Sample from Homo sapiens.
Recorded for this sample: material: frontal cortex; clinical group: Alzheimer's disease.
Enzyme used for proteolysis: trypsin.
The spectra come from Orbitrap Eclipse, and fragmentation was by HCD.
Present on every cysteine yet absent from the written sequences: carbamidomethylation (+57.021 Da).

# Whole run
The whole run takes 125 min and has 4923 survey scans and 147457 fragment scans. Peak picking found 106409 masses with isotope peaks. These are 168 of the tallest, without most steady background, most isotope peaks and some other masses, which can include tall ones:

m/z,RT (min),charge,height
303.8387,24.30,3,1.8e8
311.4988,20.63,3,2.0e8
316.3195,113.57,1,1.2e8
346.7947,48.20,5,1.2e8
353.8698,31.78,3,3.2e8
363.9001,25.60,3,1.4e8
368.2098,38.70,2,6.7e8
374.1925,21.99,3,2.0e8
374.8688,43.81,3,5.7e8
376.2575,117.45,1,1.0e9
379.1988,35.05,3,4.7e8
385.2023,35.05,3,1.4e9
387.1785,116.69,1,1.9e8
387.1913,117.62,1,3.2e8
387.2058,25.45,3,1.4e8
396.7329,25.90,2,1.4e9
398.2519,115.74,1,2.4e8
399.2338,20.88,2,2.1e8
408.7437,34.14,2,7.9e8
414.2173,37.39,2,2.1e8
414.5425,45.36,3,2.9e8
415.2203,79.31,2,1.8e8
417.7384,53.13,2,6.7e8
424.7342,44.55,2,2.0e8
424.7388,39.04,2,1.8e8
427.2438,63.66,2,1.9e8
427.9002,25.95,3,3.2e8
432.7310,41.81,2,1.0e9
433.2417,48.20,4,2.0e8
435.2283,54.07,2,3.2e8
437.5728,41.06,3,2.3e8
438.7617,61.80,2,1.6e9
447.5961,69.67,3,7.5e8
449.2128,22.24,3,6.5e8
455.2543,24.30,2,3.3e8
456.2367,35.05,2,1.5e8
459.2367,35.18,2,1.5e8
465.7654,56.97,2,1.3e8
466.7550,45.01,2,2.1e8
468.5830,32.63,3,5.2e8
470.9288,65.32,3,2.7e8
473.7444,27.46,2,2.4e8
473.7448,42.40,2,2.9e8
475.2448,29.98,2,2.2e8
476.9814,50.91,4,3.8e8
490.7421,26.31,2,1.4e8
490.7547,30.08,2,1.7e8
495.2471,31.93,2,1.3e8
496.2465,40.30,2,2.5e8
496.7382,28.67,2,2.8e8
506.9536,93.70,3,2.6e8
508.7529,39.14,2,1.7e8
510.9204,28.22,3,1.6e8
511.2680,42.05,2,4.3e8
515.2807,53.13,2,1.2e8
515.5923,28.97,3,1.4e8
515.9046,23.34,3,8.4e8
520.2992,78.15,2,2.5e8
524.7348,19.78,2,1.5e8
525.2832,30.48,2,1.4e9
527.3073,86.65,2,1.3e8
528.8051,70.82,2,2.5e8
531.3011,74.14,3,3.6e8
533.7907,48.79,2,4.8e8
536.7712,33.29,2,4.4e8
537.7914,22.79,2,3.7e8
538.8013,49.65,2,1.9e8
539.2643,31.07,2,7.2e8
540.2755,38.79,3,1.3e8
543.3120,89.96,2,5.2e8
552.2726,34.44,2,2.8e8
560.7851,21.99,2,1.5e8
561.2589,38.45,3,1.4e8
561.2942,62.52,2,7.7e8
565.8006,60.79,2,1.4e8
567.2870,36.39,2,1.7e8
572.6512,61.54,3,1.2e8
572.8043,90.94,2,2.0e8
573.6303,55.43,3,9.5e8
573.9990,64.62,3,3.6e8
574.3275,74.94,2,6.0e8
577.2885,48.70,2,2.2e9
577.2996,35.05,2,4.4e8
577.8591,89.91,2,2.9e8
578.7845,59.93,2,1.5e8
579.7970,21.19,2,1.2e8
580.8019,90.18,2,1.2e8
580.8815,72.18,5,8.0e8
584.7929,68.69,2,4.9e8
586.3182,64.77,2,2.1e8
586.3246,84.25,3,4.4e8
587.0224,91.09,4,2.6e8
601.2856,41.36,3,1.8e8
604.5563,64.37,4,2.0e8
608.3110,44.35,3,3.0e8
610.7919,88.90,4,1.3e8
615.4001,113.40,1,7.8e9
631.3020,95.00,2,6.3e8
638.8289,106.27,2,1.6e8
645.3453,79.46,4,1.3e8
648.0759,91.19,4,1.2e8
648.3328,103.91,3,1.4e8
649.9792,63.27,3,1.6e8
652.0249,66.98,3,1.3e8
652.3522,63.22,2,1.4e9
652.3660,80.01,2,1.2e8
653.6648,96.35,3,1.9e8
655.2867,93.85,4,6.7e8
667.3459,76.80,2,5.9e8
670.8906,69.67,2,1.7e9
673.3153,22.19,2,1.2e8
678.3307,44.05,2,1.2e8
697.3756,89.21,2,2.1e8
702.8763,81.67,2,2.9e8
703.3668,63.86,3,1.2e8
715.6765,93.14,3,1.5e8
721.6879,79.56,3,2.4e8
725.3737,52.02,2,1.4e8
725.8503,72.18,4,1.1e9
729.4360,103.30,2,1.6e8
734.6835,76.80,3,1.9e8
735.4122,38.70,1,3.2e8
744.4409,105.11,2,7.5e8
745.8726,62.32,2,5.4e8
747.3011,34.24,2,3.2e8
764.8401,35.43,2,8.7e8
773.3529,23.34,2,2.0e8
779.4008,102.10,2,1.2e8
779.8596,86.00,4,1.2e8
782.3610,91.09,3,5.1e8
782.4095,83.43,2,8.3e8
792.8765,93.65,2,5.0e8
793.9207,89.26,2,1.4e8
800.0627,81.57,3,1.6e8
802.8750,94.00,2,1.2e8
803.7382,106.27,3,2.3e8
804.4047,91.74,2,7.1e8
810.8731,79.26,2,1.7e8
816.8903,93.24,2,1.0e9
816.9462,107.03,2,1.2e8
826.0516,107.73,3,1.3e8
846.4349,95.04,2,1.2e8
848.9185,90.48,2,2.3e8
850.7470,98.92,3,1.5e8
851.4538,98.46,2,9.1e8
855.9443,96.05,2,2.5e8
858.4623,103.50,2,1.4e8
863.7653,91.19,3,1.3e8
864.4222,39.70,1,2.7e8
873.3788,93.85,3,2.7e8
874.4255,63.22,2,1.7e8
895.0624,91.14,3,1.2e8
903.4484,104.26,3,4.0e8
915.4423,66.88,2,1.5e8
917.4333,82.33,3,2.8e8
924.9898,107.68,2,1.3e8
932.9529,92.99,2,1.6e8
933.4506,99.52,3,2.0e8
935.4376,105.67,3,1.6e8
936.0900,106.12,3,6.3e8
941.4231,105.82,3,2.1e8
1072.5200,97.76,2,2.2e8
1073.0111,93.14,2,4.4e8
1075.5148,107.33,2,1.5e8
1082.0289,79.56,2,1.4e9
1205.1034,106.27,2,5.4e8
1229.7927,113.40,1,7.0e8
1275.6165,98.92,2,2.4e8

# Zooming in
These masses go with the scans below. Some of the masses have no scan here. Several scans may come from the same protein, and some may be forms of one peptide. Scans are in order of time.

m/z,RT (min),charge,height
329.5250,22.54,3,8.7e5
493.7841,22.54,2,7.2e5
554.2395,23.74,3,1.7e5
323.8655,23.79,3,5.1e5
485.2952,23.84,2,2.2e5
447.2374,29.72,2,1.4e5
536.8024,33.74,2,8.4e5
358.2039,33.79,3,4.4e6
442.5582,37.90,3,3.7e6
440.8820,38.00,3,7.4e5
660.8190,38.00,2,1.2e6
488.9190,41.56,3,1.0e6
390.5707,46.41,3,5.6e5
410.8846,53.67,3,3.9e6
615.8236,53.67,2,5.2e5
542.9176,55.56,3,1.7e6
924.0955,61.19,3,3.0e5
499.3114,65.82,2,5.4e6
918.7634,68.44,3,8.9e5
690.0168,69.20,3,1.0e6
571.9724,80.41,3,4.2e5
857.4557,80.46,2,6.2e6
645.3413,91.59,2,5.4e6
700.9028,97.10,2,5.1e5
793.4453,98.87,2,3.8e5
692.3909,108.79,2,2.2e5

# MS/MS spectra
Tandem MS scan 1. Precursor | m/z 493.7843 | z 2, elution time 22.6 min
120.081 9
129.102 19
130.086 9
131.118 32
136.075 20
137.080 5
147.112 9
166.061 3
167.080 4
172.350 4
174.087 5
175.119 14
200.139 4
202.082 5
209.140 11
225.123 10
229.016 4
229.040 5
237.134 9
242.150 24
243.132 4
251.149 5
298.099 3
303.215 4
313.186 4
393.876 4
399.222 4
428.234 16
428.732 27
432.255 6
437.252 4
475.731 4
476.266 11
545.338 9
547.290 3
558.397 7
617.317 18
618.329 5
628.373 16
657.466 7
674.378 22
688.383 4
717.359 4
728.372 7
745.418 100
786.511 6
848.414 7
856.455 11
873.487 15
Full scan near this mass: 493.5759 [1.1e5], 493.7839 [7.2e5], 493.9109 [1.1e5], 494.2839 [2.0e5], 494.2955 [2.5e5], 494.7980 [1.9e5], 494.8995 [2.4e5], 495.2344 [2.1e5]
Candidate sequences:
1. LQAELERK [99%]
Protein: F-box only protein 41 (FBXO41, Q8TF61)
Peaks accounted for: y1-H2O at 129.102 | y1-NH3 at 130.086 | y1 at 147.112 | b2-NH3 at 225.123 | b2 at 242.150 | int. EL at 243.132 | y2 at 303.215 | b3 at 313.186 | y7-H2O²⁺ at 428.234 | y7-NH3²⁺ at 428.732 | y3 at 432.255 | y4 at 545.338 | y5 at 674.378 | y6 at 745.418 | y7-NH3 at 856.455 | y7 at 873.487

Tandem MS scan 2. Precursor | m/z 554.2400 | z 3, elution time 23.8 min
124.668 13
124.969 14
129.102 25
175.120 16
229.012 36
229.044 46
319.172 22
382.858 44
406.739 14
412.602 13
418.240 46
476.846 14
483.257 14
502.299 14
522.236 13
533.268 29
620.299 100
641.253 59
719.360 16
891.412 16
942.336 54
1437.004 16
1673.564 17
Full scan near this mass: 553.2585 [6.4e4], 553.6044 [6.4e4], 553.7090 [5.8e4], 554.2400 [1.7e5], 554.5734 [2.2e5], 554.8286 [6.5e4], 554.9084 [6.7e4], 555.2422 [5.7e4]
Candidate sequences:
1. HSTEGEEGDVSDVGSR [99%]
Protein: F-box only protein 41 (FBXO41, Q8TF61)
Peaks accounted for: y1 at 175.120 | y3 at 319.172 | y4 at 418.240 | y5 at 533.268 | y6 at 620.299 | b6 at 641.253 | y9 at 891.412 | b9 at 942.336

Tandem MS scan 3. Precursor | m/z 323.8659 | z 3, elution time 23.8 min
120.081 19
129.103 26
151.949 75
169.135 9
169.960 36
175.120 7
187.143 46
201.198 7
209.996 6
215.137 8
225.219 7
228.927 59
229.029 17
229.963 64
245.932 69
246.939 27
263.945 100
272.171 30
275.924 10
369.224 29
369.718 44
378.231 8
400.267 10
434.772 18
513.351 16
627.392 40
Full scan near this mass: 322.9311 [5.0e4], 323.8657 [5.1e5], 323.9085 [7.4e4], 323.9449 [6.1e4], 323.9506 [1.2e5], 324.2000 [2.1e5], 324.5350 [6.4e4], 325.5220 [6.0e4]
Candidate sequences:
1. TLQNLKPR [99%]
Protein: F-box only protein 41 (FBXO41, Q8TF61)
Peaks accounted for: y1 at 175.120 | a2 at 187.143 | b2 at 215.137 | y2 at 272.171 | y6-NH3²⁺ at 369.718 | y6²⁺ at 378.231 | y3 at 400.267 | y7²⁺ at 434.772 | y4 at 513.351 | y5 at 627.392

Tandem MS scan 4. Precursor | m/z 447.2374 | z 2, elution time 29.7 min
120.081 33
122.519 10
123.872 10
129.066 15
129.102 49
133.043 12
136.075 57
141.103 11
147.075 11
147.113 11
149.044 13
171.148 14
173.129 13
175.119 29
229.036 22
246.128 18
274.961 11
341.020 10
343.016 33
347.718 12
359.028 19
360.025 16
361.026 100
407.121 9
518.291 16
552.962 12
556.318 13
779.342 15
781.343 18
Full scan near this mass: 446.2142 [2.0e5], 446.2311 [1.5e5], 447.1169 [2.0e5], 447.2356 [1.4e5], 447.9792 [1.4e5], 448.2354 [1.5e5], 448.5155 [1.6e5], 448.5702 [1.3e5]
Candidate sequences: none found

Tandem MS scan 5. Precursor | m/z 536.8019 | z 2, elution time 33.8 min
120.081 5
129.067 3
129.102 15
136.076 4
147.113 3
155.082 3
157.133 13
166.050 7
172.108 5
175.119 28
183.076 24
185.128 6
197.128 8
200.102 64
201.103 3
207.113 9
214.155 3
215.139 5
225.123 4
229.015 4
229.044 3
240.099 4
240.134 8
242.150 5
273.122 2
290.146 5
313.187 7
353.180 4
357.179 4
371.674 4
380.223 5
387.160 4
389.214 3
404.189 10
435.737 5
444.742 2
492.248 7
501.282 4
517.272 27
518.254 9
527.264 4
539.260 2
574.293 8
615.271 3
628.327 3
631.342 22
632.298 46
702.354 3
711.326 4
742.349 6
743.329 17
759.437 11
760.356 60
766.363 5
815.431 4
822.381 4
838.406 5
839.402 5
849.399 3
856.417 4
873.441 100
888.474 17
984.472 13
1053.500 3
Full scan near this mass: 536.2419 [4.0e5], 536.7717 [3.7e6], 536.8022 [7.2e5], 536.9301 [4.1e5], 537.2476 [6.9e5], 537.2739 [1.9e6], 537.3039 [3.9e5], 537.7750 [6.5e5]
Candidate sequences:
1. ALEKLEVDR [99%]
Protein: F-box only protein 41 (FBXO41, Q8TF61)
Peaks accounted for: a2 at 157.133 | y1 at 175.119 | b2 at 185.128 | y2-NH3 at 273.122 | y2 at 290.146 | y6²⁺ at 380.223 | y3 at 389.214 | y7-H2O²⁺ at 435.737 | y7²⁺ at 444.742 | y8²⁺ at 501.282 | y4 at 518.254 | y5 at 631.342 | y6 at 759.437 | y7 at 888.474
Probable co-eluting peptide: AQLQDLNDR (2+, m/z 536.77): b2 at 200.102 | b3 at 313.187 | y3 at 404.189 | y4 at 517.272 | y5 at 632.298 | y6 at 760.356 | y7 at 873.441

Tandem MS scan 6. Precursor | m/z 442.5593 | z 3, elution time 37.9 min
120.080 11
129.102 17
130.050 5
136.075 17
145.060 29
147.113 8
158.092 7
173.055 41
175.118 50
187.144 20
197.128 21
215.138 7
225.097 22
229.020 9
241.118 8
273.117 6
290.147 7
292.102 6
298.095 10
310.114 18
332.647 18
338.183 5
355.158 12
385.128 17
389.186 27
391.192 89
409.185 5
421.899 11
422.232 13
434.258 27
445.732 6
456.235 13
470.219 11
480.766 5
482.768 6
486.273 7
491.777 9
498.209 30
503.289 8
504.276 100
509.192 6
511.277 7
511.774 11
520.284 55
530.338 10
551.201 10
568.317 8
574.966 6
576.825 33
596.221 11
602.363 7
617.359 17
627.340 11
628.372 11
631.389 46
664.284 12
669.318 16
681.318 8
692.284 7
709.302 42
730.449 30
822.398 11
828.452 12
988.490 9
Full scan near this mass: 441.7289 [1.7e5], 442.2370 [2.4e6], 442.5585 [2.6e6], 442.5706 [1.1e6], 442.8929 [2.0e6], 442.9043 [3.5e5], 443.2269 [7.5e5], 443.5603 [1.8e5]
Candidate sequences:
1. ISHCPNILTDR [99%]
Protein: F-box only protein 41 (FBXO41, Q8TF61)
Peaks accounted for: y1-NH3 at 158.092 | y1 at 175.118 | y2-NH3 at 273.117 | y2 at 290.147 | b3 at 338.183 | b6²⁺ at 355.158 | int. SHC at 385.128 | y3 at 391.192 | a4 at 470.219 | y4-H2O at 486.273 | b4 at 498.209 | y4 at 504.276 | int. HCPN at 509.192 | y5 at 617.359 | b6-NH3 at 692.284 | b6 at 709.302 | b7 at 822.398 | y7 at 828.452 | y8 at 988.490

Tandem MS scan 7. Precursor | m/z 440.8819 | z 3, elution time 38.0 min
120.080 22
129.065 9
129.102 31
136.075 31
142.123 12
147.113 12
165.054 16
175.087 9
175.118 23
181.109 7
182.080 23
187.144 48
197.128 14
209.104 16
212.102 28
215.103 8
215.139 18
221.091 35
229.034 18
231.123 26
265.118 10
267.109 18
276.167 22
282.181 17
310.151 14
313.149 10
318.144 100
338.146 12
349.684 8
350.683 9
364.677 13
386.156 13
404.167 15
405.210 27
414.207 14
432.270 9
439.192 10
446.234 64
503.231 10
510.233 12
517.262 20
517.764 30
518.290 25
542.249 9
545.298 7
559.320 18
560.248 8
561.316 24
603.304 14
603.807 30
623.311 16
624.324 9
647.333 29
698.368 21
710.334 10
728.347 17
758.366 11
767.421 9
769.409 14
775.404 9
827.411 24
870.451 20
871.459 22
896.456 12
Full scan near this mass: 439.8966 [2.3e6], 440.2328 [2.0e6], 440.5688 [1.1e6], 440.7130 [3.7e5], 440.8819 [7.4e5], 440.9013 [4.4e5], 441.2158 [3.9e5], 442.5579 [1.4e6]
Candidate sequences:
1. EHHVGPAVPNTY [99%]
Protein: F-box only protein 41 (FBXO41, Q8TF61)
Peaks accounted for: immonium Y at 136.075 | y1 at 182.080 | y2-H2O at 265.118 | b2 at 267.109 | b7²⁺ at 364.677 | b3-H2O at 386.156 | b3 at 404.167 | b8-H2O²⁺ at 405.210 | b8²⁺ at 414.207 | b4 at 503.231 | b5-H2O at 542.249 | b5 at 560.248 | b7-H2O at 710.334 | b7 at 728.347 | b8 at 827.411

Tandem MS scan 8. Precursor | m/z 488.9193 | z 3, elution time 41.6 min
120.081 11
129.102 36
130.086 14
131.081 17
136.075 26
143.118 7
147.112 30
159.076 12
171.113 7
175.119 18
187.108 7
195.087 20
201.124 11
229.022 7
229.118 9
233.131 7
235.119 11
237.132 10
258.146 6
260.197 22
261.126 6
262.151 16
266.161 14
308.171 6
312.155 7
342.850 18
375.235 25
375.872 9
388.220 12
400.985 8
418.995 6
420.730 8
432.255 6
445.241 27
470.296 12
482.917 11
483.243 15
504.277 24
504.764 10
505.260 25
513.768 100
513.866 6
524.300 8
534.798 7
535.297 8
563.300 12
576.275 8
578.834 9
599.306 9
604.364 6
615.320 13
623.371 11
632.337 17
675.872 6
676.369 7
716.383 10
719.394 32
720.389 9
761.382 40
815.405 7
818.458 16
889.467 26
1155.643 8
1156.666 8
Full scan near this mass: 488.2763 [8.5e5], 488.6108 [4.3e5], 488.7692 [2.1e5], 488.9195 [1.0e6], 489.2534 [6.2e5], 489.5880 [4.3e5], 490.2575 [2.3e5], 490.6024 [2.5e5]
Candidate sequences:
1. (pyro)-QDLVHKEQELSR [99%]
Protein: F-box only protein 41 (FBXO41, Q8TF61)
Peaks accounted for: y1 at 175.119 | int. LS at 201.124 | int. DL at 229.118 | int. VH at 237.132 | int. KE at 258.146 | y2 at 262.151 | int. HK at 266.161 | a3 at 312.155 | y3 at 375.235 | y9³⁺ at 375.872 | y7²⁺ at 445.241 | precursor-H2O³⁺ at 482.917 | precursor-NH3³⁺ at 483.243 | y4 at 504.277 | y8-H2O²⁺ at 504.764 | y8-NH3²⁺ at 505.260 | y8²⁺ at 513.768 | y9²⁺ at 563.300 | b5 at 576.275 | y5-NH3 at 615.320 | y5 at 632.337 | y6 at 761.382 | b7-H2O at 815.405 | y7 at 889.467
Probable co-eluting peptide: IGHPHGLQVTYLK (3+, m/z 488.28): y1 at 147.112 | b2 at 171.113 | y2 at 260.197 | b3 at 308.171 | b6 at 599.306 | y5 at 623.371 | y10 at 1155.643

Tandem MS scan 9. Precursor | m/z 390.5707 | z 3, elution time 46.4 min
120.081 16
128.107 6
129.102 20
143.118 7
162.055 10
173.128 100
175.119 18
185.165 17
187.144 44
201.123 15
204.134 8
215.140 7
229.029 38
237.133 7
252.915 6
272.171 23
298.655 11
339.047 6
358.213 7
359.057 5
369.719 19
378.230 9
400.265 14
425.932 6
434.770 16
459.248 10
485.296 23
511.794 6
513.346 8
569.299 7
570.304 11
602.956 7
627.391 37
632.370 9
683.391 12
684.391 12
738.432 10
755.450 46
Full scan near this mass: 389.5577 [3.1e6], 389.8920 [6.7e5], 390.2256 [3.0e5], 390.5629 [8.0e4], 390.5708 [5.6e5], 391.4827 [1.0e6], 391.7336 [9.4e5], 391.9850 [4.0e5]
Relative to scan 3, the neutral mass is about 200.11 Da heavier. Shared peaks include scan 3's y1, y2, y3, y4, y5, y6²⁺ and y7²⁺.
Candidate sequences:
1. SLTLQNLKPR [99%]
Protein: F-box only protein 41 (FBXO41, Q8TF61)
Peaks accounted for: a2 at 173.128 | y1 at 175.119 | int. LT-CO at 187.144 | b2 at 201.123 | int. LT at 215.140 | y2 at 272.171 | y6-NH3²⁺ at 369.719 | y6²⁺ at 378.230 | y3 at 400.265 | y7²⁺ at 434.770 | y8²⁺ at 485.296 | y4 at 513.346 | y5 at 627.391 | y6-NH3 at 738.432 | y6 at 755.450

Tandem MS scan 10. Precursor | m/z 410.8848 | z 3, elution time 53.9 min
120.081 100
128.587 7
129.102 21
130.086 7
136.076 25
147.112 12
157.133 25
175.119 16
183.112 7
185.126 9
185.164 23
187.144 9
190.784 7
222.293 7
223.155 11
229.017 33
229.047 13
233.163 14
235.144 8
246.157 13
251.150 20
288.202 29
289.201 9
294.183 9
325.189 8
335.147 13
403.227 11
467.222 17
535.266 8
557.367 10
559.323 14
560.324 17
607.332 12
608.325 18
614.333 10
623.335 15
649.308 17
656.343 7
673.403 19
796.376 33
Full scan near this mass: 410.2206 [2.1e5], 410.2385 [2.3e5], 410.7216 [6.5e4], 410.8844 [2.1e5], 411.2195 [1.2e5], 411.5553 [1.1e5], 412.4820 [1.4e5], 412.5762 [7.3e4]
Candidate sequences:
1. ALLHFNSICR [99%]
Protein: F-box only protein 41 (FBXO41, Q8TF61)
Peaks accounted for: immonium F at 120.081 | a2 at 157.133 | y1 at 175.119 | b2 at 185.126 | y2 at 335.147 | y7²⁺ at 467.222 | y4 at 535.266 | y5 at 649.308 | y6 at 796.376

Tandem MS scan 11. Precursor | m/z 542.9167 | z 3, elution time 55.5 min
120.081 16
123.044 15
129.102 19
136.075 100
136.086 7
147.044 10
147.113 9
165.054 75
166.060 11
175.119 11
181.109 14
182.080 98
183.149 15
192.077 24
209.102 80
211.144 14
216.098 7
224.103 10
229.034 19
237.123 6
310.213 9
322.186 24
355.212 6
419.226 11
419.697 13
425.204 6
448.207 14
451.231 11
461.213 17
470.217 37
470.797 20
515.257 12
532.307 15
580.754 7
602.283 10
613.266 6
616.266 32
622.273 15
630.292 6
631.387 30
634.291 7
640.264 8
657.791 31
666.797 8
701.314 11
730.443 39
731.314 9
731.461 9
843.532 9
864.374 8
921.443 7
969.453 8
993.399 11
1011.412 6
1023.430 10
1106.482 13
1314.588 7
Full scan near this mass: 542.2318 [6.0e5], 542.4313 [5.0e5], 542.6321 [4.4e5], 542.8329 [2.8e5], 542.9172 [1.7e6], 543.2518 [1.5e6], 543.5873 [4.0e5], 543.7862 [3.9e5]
Candidate sequences:
1. AHLEYSHTYETLY [99%]
Protein: F-box only protein 41 (FBXO41, Q8TF61)
Peaks accounted for: immonium Y at 136.075 | a2 at 181.109 | y1 at 182.080 | b2 at 209.102 | b3 at 322.186 | b7²⁺ at 419.697 | b4 at 451.231 | b8-H2O²⁺ at 461.213 | b8²⁺ at 470.217 | b10²⁺ at 616.266 | b11-H2O²⁺ at 657.791 | b11²⁺ at 666.797 | b6 at 701.314 | b11-H2O at 1314.588

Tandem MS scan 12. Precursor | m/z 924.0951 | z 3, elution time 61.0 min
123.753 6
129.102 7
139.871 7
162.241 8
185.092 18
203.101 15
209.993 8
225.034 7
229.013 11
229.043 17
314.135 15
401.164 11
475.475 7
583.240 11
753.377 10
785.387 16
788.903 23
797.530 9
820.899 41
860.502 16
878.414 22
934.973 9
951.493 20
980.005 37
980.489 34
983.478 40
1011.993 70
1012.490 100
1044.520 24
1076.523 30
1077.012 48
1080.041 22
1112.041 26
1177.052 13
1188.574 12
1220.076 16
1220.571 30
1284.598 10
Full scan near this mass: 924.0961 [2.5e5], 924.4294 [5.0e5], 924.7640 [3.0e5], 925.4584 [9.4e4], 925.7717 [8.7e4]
Candidate sequences:
1. TTESEAEGPLDAPRPGPAM(ox)AGPLSSCR [90%]
Protein: F-box only protein 41 (FBXO41, Q8TF61)
Peaks accounted for: b2-H2O at 185.092 | b2 at 203.101 | b3-H2O at 314.135 | b4-H2O at 401.164 | y15²⁺ at 785.387 | y16-CH4SO²⁺ at 788.903 | y16²⁺ at 820.899 | y17²⁺ at 878.414 | y18²⁺ at 934.973 | y19-CH4SO²⁺ at 951.493 | y20-CH4SO²⁺ at 980.005 | y19²⁺ at 983.478 | y20²⁺ at 1011.993 | y20²⁺ isotope at 1012.490 | y21-CH4SO²⁺ at 1044.520 | y21²⁺ at 1076.523 | y22-CH4SO²⁺ at 1080.041 | y22²⁺ at 1112.041 | y24²⁺ at 1220.076 | y24²⁺ isotope at 1220.571 | y25²⁺ at 1284.598

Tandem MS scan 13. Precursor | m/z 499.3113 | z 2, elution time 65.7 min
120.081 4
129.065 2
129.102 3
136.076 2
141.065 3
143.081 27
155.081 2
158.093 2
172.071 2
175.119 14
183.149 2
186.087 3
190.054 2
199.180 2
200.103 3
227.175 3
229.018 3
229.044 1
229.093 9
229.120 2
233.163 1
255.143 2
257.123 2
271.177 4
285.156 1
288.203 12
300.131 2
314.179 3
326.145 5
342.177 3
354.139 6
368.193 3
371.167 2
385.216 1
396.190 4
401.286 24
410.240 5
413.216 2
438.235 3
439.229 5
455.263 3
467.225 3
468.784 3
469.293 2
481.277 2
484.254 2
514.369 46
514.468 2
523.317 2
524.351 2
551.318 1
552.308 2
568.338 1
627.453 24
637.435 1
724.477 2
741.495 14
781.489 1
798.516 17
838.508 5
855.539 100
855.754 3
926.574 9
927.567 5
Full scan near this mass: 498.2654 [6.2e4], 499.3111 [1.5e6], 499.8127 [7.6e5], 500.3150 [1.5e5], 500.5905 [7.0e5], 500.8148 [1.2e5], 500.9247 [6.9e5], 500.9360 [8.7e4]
Candidate sequences:
1. AAGGNLLILR [99%]
Protein: F-box only protein 41 (FBXO41, Q8TF61)
Peaks accounted for: int. AG at 129.065 | b2 at 143.081 | y1-NH3 at 158.093 | int. GN at 172.071 | y1 at 175.119 | int. AGG at 186.087 | int. LL-CO at 199.180 | b3 at 200.103 | int. LL at 227.175 | int. GGN at 229.093 | b4 at 257.123 | y2-NH3 at 271.177 | int. GNL at 285.156 | y2 at 288.203 | int. AGGN at 300.131 | int. GGNL at 342.177 | b5-NH3 at 354.139 | b5 at 371.167 | y3 at 401.286 | b6-NH3 at 467.225 | b6 at 484.254 | y4 at 514.369 | y5 at 627.453 | y6 at 741.495 | y7-NH3 at 781.489 | y7 at 798.516 | y8-NH3 at 838.508 | y8 at 855.539 | y9 at 926.574

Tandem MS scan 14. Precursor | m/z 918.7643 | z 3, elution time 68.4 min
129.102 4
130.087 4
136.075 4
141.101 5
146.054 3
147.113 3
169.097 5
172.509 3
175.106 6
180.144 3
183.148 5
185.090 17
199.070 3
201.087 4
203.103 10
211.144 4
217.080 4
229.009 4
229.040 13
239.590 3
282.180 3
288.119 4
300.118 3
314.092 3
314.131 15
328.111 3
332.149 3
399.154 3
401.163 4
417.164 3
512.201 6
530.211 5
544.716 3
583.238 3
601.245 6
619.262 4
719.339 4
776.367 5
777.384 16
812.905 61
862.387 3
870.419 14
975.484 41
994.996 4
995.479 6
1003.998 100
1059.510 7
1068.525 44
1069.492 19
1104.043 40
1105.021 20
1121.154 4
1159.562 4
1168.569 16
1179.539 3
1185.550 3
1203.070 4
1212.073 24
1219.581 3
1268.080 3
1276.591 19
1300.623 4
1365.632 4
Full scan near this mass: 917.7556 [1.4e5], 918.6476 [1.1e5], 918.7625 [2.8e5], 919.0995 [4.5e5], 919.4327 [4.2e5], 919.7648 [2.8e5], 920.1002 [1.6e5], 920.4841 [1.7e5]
Against scan 12, the neutral mass is about 15.99 Da lighter. Shared peaks include that scan's b2. Moved by the same mass, divided by the ion's charge: scan 12's y15²⁺ to 777.384, y16²⁺ to 812.905, y17²⁺ to 870.419, y19²⁺ to 975.484, y20²⁺ to 1003.998.
Candidate sequences:
1. TTESEAEGPLDAPRPGPAMAGPLSSCR [99%]
Protein: F-box only protein 41 (FBXO41, Q8TF61)
Peaks accounted for: int. AP-CO at 141.101 | int. AP at 169.097 | a2 at 175.106 | int. PL-CO at 183.148 | b2-H2O at 185.090 | int. ES-H2O at 199.070 | int. EA at 201.087 | b2 at 203.103 | int. PL at 211.144 | int. ES at 217.080 | int. SEA at 288.119 | b3-H2O at 314.131 | b3 at 332.149 | b4-H2O at 401.163 | int. ESEA at 417.164 | b5-H2O at 530.211 | b6-H2O at 601.245 | b6 at 619.262 | y6 at 719.339 | y7 at 776.367 | y15²⁺ at 777.384 | y16²⁺ at 812.905 | y17²⁺ at 870.419 | y19²⁺ at 975.484 | y20-H2O²⁺ at 994.996 | y20-NH3²⁺ at 995.479 | y20²⁺ at 1003.998 | y21-H2O²⁺ at 1059.510 | y21²⁺ at 1068.525 | y22²⁺ at 1104.043 | y23-H2O²⁺ at 1159.562 | y23²⁺ at 1168.569 | y12-H2O at 1185.550 | y24-H2O²⁺ at 1203.070 | y24²⁺ at 1212.073 | y25-NH3²⁺ at 1268.080 | y25²⁺ at 1276.591 | y13 at 1300.623

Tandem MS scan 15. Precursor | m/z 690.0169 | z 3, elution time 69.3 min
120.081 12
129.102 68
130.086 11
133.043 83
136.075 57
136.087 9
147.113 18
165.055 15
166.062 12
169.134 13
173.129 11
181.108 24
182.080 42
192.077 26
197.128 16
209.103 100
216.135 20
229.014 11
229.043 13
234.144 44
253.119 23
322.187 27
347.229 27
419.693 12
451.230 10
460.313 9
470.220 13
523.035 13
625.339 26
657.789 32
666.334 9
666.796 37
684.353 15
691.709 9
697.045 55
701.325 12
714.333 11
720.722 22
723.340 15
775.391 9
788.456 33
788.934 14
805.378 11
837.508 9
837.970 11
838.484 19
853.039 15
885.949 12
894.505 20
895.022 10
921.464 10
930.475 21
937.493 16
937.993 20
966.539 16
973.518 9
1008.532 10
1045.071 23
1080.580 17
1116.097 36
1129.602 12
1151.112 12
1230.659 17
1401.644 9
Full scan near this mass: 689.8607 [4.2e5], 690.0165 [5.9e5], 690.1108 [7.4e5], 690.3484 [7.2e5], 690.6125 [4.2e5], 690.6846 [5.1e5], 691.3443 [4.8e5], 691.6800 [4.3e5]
Relative to scan 11, the neutral mass is about 441.30 Da heavier. The peaks in common include that scan's b2, b3, b4, b6, b7²⁺, b8²⁺ and b11²⁺.
Candidate sequences:
1. AHLEYSHTYETLYILSK [99%]
Protein: F-box only protein 41 (FBXO41, Q8TF61)
Peaks accounted for: y1-H2O at 129.102 | y1-NH3 at 130.086 | immonium Y at 136.075 | y1 at 147.113 | a2 at 181.108 | b2 at 209.103 | y2-H2O at 216.135 | y2 at 234.144 | b3 at 322.187 | y3 at 347.229 | b7²⁺ at 419.693 | b4 at 451.230 | y4 at 460.313 | b8²⁺ at 470.220 | b11-H2O²⁺ at 657.789 | y16³⁺ at 666.334 | b11²⁺ at 666.796 | b6 at 701.325 | b12-H2O²⁺ at 714.333 | b12²⁺ at 723.340 | y7 at 837.508 | y15-H2O²⁺ at 921.464 | y15²⁺ at 930.475 | y10 at 1230.659

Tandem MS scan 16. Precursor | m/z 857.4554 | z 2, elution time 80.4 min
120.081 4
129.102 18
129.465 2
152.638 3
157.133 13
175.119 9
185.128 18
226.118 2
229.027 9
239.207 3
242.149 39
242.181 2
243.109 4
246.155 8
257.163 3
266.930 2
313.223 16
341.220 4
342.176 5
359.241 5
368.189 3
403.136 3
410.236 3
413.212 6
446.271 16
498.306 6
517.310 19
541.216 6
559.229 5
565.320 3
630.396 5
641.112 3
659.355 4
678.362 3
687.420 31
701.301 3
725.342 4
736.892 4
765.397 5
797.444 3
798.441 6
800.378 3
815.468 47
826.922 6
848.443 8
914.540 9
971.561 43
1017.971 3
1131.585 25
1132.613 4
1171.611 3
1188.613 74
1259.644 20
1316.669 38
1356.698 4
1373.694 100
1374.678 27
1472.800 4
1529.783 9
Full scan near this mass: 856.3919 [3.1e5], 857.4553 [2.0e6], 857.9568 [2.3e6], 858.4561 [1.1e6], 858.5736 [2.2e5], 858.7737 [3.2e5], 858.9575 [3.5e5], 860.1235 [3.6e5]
Candidate sequences:
1. ALGVGGAGCGVQGLASLAR [99%]
Protein: F-box only protein 41 (FBXO41, Q8TF61)
Peaks accounted for: a2 at 157.133 | y1 at 175.119 | b2 at 185.128 | b3 at 242.149 | int. GGAG at 243.109 | y2 at 246.155 | a4 at 313.223 | b4 at 341.220 | int. GVQG at 342.176 | y3 at 359.241 | y4 at 446.271 | y5 at 517.310 | y6 at 630.396 | y7 at 687.420 | b9-H2O at 725.342 | y16²⁺ at 736.892 | y17²⁺ at 765.397 | y8-NH3 at 798.441 | b10 at 800.378 | y8 at 815.468 | precursor-H2O²⁺ at 848.443 | y9 at 914.540 | y10 at 971.561 | y11 at 1131.585 | y12 at 1188.613 | y13 at 1259.644 | y14 at 1316.669 | y15 at 1373.694 | y17 at 1529.783

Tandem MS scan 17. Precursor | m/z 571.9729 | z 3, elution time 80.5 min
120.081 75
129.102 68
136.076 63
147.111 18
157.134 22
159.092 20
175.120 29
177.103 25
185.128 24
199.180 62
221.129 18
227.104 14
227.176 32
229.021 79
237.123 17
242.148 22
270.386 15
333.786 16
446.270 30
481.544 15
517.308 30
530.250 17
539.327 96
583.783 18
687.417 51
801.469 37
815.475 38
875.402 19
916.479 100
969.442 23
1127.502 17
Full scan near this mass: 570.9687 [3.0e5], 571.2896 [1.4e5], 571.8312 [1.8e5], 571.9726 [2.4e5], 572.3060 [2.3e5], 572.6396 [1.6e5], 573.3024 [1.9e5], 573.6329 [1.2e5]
Same neutral mass as scan 16, at another charge and at about the same time. Shared peaks include scan 16's b2, b3, y1, y4, y5, y7 and y8.
Candidate sequences:
1. ALGVGGAGCGVQGLASLAR [90%]
Protein: F-box only protein 41 (FBXO41, Q8TF61)
Peaks accounted for: a2 at 157.134 | y1 at 175.120 | b2 at 185.128 | b3 at 242.148 | y4 at 446.270 | y5 at 517.308 | y7 at 687.417 | y8 at 815.475

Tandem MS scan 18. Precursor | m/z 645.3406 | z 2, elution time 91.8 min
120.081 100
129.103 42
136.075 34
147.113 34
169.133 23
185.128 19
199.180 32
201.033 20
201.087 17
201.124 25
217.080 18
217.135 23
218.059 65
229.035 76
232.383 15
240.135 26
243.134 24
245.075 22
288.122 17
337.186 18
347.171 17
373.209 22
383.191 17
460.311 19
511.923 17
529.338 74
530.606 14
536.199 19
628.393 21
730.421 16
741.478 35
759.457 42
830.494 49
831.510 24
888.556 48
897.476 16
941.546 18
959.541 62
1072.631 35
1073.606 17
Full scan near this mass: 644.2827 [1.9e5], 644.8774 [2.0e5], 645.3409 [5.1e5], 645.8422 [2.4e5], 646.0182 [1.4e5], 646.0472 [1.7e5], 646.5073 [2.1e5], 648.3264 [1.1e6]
Candidate sequences:
1. GCLEAGLESLLK [99%]
Protein: F-box only protein 41 (FBXO41, Q8TF61)
Peaks accounted for: y1-H2O at 129.103 | y1 at 147.113 | b2 at 218.059 | y4 at 460.311 | y7 at 759.457 | y8 at 830.494 | y9 at 959.541 | y10 at 1072.631

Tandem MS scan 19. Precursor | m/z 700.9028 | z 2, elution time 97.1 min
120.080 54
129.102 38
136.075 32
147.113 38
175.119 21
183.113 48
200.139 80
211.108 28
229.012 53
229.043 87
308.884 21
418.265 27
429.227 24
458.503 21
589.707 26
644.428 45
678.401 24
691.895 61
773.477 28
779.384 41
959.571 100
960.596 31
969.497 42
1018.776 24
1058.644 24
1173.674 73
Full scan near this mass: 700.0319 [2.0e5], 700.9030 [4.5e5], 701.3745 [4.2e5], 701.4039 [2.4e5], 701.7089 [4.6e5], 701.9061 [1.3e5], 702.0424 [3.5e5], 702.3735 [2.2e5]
Candidate sequences:
1. QVDVSVELLASLK [99%]
Protein: F-box only protein 41 (FBXO41, Q8TF61)
Peaks accounted for: y1-H2O at 129.102 | y1 at 147.113 | a2 at 200.139 | b2-NH3 at 211.108 | y4 at 418.265 | y6 at 644.428 | precursor-H2O²⁺ at 691.895 | y7 at 773.477 | y9 at 959.571 | y10 at 1058.644 | y11 at 1173.674

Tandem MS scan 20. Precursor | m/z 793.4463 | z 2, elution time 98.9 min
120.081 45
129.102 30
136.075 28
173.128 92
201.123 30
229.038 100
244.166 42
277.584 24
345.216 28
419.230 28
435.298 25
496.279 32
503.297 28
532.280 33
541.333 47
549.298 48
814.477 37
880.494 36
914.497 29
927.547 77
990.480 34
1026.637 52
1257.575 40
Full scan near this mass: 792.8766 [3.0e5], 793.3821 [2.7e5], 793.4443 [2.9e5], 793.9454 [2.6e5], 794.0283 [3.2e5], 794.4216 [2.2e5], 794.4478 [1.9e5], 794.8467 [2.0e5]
Candidate sequences:
1. GLEM(ox)LVLTATPVTPK [90%]
Protein: F-box only protein 41 (FBXO41, Q8TF61)
Peaks accounted for: y1-H2O at 129.102 | y2 at 244.166 | y3 at 345.216 | b5-CH4SO at 496.279 | y5 at 541.333 | y8 at 814.477 | y9 at 927.547 | y10 at 1026.637

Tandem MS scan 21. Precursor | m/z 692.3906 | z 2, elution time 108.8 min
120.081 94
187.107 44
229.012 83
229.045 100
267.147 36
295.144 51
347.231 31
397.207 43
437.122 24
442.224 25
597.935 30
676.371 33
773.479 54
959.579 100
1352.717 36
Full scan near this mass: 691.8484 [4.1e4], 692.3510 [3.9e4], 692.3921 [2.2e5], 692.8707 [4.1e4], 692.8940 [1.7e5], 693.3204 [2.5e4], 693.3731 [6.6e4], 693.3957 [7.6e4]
Candidate sequences:
1. (pyro)-QVDVSVELLASLK [90%]
Protein: F-box only protein 41 (FBXO41, Q8TF61)
Peaks accounted for: y3 at 347.231 | y7 at 773.479 | y9 at 959.579

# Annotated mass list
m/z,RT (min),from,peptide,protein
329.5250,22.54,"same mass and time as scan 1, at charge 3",LQAELERK,FBXO41
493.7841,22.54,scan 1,LQAELERK,FBXO41
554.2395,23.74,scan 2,HSTEGEEGDVSDVGSR,FBXO41
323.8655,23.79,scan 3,TLQNLKPR,FBXO41
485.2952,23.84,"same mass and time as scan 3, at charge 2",TLQNLKPR,FBXO41
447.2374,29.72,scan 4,unlabelled,-
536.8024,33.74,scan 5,ALEKLEVDR,FBXO41
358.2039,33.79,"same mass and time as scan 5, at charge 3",ALEKLEVDR,FBXO41
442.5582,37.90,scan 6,ISHCPNILTDR,FBXO41
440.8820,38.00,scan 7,EHHVGPAVPNTY,FBXO41
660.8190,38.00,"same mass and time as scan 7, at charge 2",EHHVGPAVPNTY,FBXO41
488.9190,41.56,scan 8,(pyro)-QDLVHKEQELSR,FBXO41
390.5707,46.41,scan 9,SLTLQNLKPR,FBXO41
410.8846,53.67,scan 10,ALLHFNSICR,FBXO41
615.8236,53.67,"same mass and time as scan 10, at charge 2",ALLHFNSICR,FBXO41
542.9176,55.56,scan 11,AHLEYSHTYETLY,FBXO41
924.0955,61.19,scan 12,TTESEAEGPLDAPRPGPAM(ox)AGPLSSCR,FBXO41
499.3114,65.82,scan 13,AAGGNLLILR,FBXO41
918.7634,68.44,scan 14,TTESEAEGPLDAPRPGPAMAGPLSSCR,FBXO41
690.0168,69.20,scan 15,AHLEYSHTYETLYILSK,FBXO41
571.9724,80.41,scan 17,ALGVGGAGCGVQGLASLAR,FBXO41
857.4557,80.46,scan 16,ALGVGGAGCGVQGLASLAR,FBXO41
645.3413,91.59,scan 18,GCLEAGLESLLK,FBXO41
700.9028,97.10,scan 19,QVDVSVELLASLK,FBXO41
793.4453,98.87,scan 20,GLEM(ox)LVLTATPVTPK,FBXO41
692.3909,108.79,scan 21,(pyro)-QVDVSVELLASLK,FBXO41

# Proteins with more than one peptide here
- Scans 1, 2, 3, 5, 6, 7, 8, 9, 10, 11, 12, 13, 14, 15, 16, 17, 18, 19, 20 and 21: 17 peptides of F-box only protein 41 (FBXO41, Q8TF61). These scans cover residues 27-43, 209-217, 237-244, 275-299, 379-390, 477-519, 616-625, 642-674, 747-765 and 796-820 of its 875 residues.